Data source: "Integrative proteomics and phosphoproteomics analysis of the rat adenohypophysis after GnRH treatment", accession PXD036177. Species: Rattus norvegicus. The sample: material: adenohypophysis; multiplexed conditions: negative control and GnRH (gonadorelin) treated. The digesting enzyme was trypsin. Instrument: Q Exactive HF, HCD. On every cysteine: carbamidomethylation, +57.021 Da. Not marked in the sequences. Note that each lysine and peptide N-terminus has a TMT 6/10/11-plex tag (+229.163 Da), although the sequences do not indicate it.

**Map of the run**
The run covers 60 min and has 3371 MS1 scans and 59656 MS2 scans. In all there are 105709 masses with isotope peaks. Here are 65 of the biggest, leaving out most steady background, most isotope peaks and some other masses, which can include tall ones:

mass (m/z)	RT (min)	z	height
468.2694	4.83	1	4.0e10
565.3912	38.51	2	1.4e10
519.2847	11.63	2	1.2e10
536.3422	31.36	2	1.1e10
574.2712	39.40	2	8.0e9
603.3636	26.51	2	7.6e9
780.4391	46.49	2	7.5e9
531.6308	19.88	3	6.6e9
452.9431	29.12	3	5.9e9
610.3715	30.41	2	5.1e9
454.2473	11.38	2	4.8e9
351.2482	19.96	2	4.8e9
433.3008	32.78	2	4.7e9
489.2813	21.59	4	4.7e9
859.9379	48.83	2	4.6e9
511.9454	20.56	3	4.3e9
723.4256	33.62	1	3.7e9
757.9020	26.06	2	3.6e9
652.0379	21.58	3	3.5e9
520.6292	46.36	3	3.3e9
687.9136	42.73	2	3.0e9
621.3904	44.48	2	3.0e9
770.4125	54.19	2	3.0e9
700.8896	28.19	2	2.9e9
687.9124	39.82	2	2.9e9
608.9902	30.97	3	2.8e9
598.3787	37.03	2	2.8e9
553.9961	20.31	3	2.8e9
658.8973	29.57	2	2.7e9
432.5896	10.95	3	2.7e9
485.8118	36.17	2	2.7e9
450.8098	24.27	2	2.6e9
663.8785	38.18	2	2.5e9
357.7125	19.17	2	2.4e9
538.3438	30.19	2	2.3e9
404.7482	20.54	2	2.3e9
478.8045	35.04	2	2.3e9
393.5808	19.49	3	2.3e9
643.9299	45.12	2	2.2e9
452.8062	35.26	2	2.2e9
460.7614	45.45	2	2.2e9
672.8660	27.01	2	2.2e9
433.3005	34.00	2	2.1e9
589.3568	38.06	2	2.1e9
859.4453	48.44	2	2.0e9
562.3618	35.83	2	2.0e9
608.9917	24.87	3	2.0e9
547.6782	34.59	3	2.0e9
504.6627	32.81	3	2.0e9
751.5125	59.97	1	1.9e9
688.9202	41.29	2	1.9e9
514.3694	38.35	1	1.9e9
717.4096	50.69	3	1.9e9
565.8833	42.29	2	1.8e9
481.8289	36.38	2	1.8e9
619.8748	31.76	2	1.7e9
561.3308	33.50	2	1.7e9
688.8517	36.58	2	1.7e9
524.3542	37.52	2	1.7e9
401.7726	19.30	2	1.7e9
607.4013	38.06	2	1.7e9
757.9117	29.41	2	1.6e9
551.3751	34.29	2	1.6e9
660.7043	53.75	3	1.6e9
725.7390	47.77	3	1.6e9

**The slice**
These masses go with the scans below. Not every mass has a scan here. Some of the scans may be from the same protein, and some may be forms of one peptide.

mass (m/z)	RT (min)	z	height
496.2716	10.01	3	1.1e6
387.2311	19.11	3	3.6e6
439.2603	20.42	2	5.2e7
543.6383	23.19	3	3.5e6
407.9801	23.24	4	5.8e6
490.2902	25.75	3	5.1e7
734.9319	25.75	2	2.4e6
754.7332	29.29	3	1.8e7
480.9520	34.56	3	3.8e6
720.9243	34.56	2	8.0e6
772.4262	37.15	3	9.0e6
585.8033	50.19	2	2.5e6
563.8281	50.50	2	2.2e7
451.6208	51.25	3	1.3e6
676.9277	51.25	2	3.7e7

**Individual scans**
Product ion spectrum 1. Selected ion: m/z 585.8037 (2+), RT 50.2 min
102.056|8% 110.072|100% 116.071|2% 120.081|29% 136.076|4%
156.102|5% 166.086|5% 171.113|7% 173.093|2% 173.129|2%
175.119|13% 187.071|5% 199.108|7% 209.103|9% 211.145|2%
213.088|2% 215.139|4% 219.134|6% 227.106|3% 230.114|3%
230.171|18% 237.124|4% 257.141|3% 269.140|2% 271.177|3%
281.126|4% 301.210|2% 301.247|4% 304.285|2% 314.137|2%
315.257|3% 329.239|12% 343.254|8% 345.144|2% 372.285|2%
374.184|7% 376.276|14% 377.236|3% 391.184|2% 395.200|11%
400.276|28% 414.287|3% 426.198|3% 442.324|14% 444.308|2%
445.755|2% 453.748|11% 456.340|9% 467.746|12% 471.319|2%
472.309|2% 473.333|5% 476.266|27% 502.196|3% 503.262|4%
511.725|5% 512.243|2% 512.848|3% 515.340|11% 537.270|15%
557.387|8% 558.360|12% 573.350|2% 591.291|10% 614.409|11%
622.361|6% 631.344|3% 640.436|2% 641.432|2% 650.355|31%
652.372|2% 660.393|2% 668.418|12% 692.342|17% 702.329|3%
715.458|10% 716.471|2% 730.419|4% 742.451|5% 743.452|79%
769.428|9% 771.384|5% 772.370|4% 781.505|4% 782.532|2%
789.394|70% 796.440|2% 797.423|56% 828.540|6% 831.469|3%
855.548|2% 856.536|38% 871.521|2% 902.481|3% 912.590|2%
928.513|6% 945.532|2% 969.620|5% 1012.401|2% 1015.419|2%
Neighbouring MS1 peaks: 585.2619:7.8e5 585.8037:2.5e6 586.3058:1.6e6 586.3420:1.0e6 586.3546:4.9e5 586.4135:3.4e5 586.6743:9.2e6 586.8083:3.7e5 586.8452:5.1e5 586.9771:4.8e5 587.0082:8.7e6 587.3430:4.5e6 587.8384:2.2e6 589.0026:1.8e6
Ranking:
#1 FCLFHAF (0.95)
Peak identities:
110.072 immonium H
120.081 immonium F
166.086 y1
230.171 cleaved tag
237.124 y2
374.184 y3
377.236 b1
467.746 b5^2+
503.262 b6^2+
537.270 b2
622.361 a3
650.355 b3
769.428 a4
797.423 b4

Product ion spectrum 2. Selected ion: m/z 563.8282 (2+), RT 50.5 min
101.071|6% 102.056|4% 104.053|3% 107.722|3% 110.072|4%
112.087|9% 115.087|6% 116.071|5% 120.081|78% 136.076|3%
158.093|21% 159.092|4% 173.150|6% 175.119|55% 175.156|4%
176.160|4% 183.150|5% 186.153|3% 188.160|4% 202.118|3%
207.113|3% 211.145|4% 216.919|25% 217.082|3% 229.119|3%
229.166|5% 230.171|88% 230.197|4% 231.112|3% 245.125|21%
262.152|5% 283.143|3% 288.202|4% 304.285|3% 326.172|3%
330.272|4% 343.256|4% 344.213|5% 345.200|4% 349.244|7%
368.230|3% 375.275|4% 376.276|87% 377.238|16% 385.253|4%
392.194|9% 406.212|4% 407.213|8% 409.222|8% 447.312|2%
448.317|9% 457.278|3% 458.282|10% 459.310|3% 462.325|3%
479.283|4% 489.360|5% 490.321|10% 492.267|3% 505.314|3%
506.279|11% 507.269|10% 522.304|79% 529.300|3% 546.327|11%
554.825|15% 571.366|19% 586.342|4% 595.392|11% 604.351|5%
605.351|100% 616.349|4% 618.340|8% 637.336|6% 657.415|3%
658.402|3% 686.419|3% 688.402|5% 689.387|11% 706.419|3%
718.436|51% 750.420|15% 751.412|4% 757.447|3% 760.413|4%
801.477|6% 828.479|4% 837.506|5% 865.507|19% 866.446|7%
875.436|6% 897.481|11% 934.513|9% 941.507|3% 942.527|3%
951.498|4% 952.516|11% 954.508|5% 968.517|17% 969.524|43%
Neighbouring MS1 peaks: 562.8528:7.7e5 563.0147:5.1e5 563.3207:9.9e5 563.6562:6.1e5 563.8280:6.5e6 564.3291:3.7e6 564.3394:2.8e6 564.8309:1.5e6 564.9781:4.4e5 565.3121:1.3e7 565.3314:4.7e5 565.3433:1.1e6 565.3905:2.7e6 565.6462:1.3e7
Ranking:
#1 FLDLFSR (0.99)
Peak identities:
112.087 immonium R-NH3
120.081 immonium F
158.093 y1-NH3
175.119 y1
229.119 int. LD
230.171 cleaved tag
245.125 y2-NH3
262.152 y2
349.244 a1
377.238 b1
392.194 y3-NH3
409.222 y3
462.325 a2
490.321 b2
522.304 y4
554.825 parent-H2O^2+
605.351 b3
637.336 y5
718.436 b4
750.420 y6
837.506 a5
865.507 b5
934.513 b6-H2O

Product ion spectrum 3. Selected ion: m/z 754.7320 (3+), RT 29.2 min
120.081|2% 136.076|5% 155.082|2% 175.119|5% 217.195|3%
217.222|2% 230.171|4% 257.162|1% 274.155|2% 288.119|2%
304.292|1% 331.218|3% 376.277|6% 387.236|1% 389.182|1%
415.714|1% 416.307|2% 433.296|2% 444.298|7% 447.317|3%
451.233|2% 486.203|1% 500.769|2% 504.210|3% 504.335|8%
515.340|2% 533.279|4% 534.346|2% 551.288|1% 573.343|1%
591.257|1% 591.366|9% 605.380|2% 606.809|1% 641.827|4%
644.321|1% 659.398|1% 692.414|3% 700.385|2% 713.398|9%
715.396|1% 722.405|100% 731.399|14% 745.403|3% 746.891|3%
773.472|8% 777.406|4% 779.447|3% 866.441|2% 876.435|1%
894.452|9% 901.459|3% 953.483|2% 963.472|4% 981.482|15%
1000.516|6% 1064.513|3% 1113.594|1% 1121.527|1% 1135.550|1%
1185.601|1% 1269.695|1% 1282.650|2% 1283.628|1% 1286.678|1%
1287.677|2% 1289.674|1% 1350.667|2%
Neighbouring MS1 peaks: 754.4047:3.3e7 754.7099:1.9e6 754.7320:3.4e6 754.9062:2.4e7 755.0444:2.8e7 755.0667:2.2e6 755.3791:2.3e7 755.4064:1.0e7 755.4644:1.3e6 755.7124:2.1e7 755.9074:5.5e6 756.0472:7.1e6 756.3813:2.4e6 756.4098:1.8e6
Ranking:
#1 AASQQDAVTEGAMPAATGK (0.90)
Peak identities:
230.171 cleaved tag
376.277 y1
387.236 y6^2+
433.296 y2
534.346 y3
605.380 y4
659.398 y5-NH3
715.396 b5
773.472 y6
901.459 b7
981.482 y18^2+
1000.516 b8
Likely co-fragmented peptide: ESSPTYSPGFSDSTSGAK (3+, m/z 755.04): y3 504.335, b3 533.279, y4 591.366, y5 692.414, y6 779.447, b9 1135.550, y10 1185.601, y11 1282.650

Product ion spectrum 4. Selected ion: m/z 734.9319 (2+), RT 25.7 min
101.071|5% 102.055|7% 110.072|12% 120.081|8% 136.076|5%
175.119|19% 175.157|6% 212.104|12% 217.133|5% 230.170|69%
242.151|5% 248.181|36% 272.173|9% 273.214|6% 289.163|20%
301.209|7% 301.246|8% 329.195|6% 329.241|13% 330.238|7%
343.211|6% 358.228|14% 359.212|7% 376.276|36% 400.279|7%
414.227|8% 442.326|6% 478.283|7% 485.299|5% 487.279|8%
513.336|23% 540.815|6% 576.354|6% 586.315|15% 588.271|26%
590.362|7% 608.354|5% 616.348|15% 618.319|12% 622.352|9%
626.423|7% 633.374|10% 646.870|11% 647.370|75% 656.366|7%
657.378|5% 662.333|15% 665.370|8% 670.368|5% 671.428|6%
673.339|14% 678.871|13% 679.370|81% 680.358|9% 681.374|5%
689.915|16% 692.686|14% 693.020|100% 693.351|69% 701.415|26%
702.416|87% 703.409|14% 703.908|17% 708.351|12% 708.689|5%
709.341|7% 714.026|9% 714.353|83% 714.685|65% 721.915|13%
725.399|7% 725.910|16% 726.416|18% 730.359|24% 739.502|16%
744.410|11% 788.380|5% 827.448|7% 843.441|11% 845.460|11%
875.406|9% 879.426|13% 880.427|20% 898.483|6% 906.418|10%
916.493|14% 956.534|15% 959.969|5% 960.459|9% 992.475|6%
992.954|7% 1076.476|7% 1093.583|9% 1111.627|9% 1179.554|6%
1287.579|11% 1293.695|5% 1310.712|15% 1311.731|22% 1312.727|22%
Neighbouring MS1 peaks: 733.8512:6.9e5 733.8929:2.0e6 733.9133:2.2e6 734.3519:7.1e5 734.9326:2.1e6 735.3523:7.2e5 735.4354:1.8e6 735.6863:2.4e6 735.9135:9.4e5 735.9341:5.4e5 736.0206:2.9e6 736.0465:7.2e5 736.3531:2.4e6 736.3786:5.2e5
Ranking:
#1 QEQDLLHK (0.90)
Peak identities:
101.071 immonium Q
102.055 immonium E
110.072 immonium H
230.170 cleaved tag
330.238 a1
358.228 b1
376.276 y1
487.279 b2
513.336 y2
626.423 y3
726.416 parent-NH3^2+
730.359 b4
739.502 y4
843.441 b5
956.534 b6
1093.583 b7
1111.627 y7

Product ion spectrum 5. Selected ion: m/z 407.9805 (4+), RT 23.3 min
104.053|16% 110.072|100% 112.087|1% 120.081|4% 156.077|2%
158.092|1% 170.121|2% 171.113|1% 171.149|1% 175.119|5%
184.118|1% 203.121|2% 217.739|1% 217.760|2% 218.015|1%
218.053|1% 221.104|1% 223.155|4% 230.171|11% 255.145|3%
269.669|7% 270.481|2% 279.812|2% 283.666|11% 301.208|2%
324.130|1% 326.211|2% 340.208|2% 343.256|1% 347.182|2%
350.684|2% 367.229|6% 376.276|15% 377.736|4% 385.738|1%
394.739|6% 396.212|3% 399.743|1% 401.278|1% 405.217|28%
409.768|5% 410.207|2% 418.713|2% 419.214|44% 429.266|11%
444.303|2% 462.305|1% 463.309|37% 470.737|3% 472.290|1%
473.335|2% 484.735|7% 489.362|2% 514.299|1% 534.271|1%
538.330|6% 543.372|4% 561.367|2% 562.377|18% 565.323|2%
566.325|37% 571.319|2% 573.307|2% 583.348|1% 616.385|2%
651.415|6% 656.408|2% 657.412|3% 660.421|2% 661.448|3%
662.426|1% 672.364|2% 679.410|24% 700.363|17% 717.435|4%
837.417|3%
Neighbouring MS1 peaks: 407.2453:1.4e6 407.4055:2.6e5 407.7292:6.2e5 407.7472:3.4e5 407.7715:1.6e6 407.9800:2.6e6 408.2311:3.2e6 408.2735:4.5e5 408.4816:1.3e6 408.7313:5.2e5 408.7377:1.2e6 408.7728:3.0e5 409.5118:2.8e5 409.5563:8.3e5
Ranking:
#1 HFGEHMVVSK (0.99)
Peak identities:
104.053 immonium M
110.072 immonium H
120.081 immonium F
184.118 b1^2+
223.155 y2-H2O^2+
230.171 cleaved tag
279.812 b5^3+
324.130 int. GEH
350.684 b4^2+
367.229 b1
376.276 y1
410.207 b5-H2O^2+
419.214 b5^2+
463.309 y2
484.735 b6^2+
514.299 b2
534.271 b7^2+
562.377 y3
571.319 b3
661.448 y4
672.364 a4
700.363 b4
837.417 b5

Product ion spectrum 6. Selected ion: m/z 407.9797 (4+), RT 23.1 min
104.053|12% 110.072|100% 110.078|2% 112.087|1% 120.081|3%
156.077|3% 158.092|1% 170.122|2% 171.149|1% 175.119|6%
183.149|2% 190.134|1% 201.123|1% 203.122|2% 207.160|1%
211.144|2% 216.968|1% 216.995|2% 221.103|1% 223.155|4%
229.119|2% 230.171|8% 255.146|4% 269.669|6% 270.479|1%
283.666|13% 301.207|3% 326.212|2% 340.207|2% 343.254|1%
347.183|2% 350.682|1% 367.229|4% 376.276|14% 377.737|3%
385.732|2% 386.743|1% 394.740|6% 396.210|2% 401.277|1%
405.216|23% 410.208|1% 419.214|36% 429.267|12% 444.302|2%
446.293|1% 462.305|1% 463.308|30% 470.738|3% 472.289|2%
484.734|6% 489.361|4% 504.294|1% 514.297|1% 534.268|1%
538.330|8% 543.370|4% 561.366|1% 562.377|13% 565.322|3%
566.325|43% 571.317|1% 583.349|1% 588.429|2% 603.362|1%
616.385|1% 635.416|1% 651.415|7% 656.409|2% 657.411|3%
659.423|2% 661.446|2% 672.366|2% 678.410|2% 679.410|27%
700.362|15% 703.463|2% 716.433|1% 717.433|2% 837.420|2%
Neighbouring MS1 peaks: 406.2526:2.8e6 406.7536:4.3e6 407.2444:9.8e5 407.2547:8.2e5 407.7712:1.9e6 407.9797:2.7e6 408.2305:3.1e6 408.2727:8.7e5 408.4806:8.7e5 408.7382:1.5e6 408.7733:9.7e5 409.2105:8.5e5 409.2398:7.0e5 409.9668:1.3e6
The same precursor as scan 5 and at about the same time. Recurring here: that scan's b5, b5^2+, b6^2+, b7^2+, y1, y2, y3 and y4.
Ranking:
#1 HFGEHMVVSK (0.99)
Peak identities:
104.053 immonium M
110.072 immonium H
120.081 immonium F
223.155 y2-H2O^2+
230.171 cleaved tag
350.682 b4^2+
367.229 b1
376.276 y1
410.208 b5-H2O^2+
419.214 b5^2+
463.308 y2
484.734 b6^2+
514.297 b2
534.268 b7^2+
562.377 y3
571.317 b3
661.446 y4
672.366 a4
700.362 b4
837.420 b5

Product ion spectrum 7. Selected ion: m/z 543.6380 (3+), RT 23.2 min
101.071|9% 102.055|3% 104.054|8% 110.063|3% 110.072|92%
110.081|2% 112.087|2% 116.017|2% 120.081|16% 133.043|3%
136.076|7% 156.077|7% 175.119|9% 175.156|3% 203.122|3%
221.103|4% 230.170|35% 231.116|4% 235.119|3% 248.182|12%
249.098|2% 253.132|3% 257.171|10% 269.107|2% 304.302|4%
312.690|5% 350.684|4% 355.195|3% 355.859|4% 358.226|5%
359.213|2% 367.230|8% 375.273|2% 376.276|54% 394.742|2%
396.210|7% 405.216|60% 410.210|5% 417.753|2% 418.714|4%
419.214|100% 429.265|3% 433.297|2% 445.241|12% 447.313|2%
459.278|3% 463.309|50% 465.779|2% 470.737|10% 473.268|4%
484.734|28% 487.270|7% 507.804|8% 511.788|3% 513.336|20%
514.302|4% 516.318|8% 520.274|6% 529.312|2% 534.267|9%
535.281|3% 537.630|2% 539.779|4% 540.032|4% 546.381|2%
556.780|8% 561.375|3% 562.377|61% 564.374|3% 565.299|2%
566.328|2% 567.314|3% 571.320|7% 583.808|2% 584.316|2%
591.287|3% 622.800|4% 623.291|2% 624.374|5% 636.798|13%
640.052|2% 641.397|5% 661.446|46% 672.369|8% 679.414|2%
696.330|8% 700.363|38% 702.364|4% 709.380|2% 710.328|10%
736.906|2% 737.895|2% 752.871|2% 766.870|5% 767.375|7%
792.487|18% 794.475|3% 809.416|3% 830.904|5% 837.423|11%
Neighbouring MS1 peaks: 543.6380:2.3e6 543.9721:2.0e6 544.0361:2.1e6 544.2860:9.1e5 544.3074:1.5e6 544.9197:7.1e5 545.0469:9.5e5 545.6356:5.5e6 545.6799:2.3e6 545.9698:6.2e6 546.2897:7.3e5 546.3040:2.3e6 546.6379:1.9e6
The same neutral mass as scan 5, at another charge and at about the same time. Recurring here: scan 5's b5, b5^2+, b6^2+, b7^2+, y1, y2, y3 and y4.
Ranking:
#1 HFGEHMVVSK (0.99)
Peak identities:
102.055 immonium E
104.054 immonium M
110.072 immonium H
120.081 immonium F
203.122 int. MV-CO
230.170 cleaved tag
231.116 int. MV
269.107 int. HM
350.684 b4^2+
367.230 b1
376.276 y1
410.210 b5-H2O^2+
419.214 b5^2+
463.309 y2
484.734 b6^2+
514.302 b2
534.267 b7^2+
537.630 parent-H2O^3+
562.377 y3
571.320 b3
583.808 b8^2+
661.446 y4
672.369 a4
700.363 b4
792.487 y5
837.423 b5

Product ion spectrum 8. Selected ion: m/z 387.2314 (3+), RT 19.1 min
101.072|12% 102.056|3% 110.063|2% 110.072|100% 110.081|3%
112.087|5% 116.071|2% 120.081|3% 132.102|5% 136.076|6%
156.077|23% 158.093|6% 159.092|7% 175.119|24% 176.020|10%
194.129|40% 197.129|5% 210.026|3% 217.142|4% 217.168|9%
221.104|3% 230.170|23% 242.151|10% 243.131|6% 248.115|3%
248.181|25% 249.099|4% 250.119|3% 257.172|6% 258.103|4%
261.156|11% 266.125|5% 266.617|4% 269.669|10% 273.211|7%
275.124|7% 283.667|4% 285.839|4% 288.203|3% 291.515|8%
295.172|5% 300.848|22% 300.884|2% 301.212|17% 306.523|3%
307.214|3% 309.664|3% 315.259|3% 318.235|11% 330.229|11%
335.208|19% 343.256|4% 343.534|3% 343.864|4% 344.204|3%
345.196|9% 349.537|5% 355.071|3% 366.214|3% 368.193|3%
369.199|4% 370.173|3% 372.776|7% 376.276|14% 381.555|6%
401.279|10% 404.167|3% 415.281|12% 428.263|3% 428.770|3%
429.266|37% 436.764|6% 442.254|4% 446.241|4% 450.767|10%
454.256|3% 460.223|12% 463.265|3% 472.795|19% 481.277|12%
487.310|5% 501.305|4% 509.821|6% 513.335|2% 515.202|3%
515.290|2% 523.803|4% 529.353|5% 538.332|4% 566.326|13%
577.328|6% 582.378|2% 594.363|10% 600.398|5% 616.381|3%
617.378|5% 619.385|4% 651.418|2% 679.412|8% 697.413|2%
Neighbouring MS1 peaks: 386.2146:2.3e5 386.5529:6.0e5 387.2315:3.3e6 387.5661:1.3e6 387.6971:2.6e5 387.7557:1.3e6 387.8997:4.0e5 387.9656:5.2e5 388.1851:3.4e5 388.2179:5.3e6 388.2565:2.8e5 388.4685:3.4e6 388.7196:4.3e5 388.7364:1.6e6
Ranking: no peptide assigned

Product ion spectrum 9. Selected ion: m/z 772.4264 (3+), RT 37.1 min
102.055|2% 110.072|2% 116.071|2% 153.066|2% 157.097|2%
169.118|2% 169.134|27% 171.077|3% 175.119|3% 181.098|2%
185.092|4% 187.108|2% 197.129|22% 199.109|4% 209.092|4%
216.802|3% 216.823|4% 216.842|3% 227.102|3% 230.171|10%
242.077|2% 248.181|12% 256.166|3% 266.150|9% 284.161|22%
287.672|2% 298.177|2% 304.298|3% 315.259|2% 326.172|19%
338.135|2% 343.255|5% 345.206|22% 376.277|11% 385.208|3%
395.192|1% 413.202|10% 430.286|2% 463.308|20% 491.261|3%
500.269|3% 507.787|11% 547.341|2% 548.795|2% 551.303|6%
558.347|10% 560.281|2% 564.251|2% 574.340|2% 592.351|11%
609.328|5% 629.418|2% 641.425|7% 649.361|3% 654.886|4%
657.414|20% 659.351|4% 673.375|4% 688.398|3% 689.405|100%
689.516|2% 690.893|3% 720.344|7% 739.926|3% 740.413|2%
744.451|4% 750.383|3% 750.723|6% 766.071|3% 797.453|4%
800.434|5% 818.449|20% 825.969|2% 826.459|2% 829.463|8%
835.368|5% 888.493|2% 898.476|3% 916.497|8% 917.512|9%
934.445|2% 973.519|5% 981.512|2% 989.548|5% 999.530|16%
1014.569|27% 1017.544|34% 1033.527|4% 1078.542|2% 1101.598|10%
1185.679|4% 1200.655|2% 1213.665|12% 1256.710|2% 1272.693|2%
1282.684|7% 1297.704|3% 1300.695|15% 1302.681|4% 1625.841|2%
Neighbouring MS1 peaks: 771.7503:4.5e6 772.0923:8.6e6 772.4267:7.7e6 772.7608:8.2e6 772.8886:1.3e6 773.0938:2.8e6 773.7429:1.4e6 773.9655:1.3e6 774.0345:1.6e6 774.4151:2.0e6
Ranking:
#1 LSQVN(+0.98)GSTPVSPVEPESK selected as M+1 (0.90)
Peak identities:
102.055 immonium E
157.097 int. SP-CO
169.134 int. PV-CO
181.098 int. TP-H2O
185.092 int. SP
187.108 int. VS
197.129 int. PV
199.109 int. TP
209.092 int. EP-H2O
227.102 int. EP
230.171 cleaved tag
266.150 int. PVS-H2O
284.161 int. PVS
287.672 y3-H2O^2+
298.177 int. TPV
315.259 a1
326.172 int. PVE
343.255 b1
345.206 y4^2+
376.277 y1
385.208 int. STPV
413.202 int. SPVE
430.286 b2
463.308 y2
507.787 y7^2+
551.303 y8^2+
558.347 b3
574.340 y3-H2O
592.351 y3
609.328 int. PVSPVE
629.418 a4
649.361 y10^2+
657.414 b4
689.405 y4
800.434 y5-H2O
818.449 y5
829.463 b6
898.476 b7-H2O
916.497 b7
917.512 y6
989.548 a8
999.530 b8-H2O
1014.569 y7
1017.544 b8
1101.598 y8
1213.665 b10
1282.684 b11-H2O
1300.695 b11

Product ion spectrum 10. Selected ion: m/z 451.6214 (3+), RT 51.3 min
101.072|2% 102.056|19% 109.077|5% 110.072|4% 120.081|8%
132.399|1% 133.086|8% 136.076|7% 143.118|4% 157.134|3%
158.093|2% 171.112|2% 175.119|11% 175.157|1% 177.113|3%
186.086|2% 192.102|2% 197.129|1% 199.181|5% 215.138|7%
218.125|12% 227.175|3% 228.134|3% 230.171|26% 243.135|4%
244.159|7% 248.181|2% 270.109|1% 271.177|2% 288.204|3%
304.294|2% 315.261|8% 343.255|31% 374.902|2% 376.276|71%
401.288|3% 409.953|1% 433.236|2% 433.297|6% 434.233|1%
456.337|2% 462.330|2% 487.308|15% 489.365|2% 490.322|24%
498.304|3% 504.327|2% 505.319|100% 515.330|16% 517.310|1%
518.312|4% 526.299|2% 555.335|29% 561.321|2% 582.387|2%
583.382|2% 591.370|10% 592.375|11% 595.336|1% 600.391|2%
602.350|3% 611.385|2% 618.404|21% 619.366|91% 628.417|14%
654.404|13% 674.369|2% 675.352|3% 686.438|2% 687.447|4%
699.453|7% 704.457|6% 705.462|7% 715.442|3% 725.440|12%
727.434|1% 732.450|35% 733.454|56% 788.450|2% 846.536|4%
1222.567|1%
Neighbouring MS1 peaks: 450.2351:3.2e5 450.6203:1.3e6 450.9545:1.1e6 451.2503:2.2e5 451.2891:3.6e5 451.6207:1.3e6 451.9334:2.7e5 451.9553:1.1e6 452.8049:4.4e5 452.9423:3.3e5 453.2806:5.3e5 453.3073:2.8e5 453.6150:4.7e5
Ranking:
#1 LPDVALNLLR (0.99)
Peak identities:
158.093 y1-NH3
175.119 y1
230.171 cleaved tag
271.177 y2-NH3
288.204 y2
315.261 a1
343.255 b1
401.288 y3
498.304 y4-NH3
515.330 y4
555.335 b3
611.385 y5-NH3
628.417 y5
654.404 b4
699.453 y6
725.440 b5

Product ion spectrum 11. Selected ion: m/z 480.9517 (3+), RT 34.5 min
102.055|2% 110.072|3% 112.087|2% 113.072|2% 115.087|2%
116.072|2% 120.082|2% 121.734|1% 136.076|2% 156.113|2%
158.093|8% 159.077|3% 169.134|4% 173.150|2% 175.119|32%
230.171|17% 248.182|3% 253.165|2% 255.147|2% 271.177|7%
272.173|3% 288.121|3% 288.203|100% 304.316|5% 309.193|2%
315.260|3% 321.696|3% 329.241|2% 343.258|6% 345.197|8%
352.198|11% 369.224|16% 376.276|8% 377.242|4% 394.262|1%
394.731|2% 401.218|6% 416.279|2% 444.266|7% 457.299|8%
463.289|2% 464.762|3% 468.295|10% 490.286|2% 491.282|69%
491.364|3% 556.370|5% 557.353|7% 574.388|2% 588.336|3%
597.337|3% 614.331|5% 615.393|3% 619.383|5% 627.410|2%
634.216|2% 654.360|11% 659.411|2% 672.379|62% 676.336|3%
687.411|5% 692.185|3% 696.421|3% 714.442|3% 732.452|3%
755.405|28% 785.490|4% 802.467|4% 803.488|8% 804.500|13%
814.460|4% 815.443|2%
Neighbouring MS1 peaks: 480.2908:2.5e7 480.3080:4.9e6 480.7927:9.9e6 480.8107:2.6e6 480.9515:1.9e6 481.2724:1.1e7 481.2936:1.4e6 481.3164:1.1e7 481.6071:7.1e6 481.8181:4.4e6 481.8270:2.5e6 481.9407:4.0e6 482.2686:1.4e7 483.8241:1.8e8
Ranking:
#1 VQVASLNVPER (0.90)
Peak identities:
102.055 immonium E
112.087 immonium R-NH3
158.093 y1-NH3
175.119 y1
230.171 cleaved tag
329.241 b1
401.218 y3
457.299 b2
556.370 b3
614.331 y5
627.410 b4
714.442 b5

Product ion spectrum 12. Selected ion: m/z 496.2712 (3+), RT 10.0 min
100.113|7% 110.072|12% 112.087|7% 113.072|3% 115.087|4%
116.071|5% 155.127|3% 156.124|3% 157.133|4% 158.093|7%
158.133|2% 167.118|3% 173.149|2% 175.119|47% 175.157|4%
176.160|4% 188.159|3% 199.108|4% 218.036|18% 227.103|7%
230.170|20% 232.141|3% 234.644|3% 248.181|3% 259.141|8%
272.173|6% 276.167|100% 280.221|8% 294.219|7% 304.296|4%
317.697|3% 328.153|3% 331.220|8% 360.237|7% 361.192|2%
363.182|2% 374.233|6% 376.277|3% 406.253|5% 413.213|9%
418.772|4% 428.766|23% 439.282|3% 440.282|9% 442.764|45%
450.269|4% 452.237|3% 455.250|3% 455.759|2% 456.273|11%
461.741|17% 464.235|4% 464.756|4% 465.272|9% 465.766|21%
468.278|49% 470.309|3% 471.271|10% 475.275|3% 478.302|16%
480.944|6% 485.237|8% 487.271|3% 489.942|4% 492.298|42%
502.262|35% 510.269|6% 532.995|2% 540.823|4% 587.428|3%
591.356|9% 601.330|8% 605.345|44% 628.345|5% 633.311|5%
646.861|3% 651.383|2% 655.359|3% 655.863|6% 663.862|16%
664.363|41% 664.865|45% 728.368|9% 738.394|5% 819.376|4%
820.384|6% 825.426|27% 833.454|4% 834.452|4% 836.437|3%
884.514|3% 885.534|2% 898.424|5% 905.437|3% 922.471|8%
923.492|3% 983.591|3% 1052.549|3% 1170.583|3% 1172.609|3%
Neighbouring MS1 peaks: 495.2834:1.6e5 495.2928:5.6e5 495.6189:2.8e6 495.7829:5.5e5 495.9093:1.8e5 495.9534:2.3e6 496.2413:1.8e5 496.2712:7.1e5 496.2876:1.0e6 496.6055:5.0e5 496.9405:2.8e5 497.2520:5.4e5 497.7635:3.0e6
Ranking:
#1 THPPPGAEPQAR (0.99)
Peak identities:
110.072 immonium H
112.087 immonium R-NH3
158.093 y1-NH3
175.119 y1
230.170 cleaved tag
234.644 b2^2+
331.220 b1
413.213 y8^2+
440.282 a2
450.269 b2-H2O
461.741 y9^2+
468.278 b2
471.271 y4
510.269 y10^2+
728.368 y7
825.426 y8
905.437 y9-NH3
922.471 y9
Likely co-fragmented peptide: KCHVPETR (3+, m/z 495.62): y2 276.167, y4 502.262, y5 601.330, y6 738.394, y7 898.424, b4 983.591

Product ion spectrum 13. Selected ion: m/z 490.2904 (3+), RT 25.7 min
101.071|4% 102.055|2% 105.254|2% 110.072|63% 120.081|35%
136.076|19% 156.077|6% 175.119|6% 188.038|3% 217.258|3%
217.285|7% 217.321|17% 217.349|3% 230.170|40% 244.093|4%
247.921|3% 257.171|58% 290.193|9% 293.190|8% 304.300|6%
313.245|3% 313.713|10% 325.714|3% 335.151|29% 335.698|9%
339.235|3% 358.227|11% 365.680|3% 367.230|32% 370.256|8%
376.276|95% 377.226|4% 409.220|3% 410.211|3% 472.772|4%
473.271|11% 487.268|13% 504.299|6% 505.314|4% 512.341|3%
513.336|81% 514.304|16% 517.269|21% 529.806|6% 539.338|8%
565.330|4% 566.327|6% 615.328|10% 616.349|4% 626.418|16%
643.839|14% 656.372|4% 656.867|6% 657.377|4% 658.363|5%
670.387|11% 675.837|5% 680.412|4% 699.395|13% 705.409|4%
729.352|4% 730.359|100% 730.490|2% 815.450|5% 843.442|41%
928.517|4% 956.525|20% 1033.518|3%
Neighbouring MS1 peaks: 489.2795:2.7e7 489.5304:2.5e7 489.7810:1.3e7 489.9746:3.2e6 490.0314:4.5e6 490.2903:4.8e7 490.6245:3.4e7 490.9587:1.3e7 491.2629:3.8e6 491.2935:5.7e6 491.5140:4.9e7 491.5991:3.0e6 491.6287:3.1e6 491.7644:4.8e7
The same neutral mass as scan 4, at another charge and at about the same time. Shared peaks include scan 4's b1, b2, b4, b5, b6, y1, y2 and y3.
Ranking:
#1 QEQDLLHK (0.99)
Peak identities:
101.071 immonium Q
102.055 immonium E
110.072 immonium H
230.170 cleaved tag
244.093 int. QD
257.171 y2^2+
313.713 y3^2+
358.227 b1
370.256 y4^2+
376.276 y1
487.268 b2
513.336 y2
615.328 b3
626.418 y3
730.359 b4
815.450 a5
843.442 b5
956.525 b6

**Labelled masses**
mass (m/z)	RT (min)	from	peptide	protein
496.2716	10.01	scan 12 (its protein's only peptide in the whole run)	THPPPGAEPQAR	Alk (rests on one peptide)
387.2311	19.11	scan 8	no label	-
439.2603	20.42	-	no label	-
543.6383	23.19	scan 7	HFGEHMVVSK	Mybbp1a
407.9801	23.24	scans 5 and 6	HFGEHMVVSK	Mybbp1a
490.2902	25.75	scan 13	QEQDLLHK	Mybbp1a
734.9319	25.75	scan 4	QEQDLLHK	Mybbp1a
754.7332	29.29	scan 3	AASQQDAVTEGAMPAATGK	Mybbp1a
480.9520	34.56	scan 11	VQVASLNVPER	Mybbp1a
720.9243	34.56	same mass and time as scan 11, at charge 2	VQVASLNVPER	Mybbp1a
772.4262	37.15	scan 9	LSQVN(+0.98)GSTPVSPVEPESK selected as M+1	Mybbp1a
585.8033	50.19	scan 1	FCLFHAF	Mybbp1a
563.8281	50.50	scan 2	FLDLFSR	Mybbp1a
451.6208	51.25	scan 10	LPDVALNLLR	Mybbp1a
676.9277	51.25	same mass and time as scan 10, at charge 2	LPDVALNLLR	Mybbp1a

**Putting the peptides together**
- Scans 1, 2, 3, 4, 5, 6, 7, 9, 10, 11 and 13: 8 peptides of Myb-binding protein 1A (Mybbp1a, O35821). These scans cover residues 262-271, 330-339, 431-441, 476-482, 865-872, 995-1001, 1198-1216 and 1273-1290 of its 1344 residues.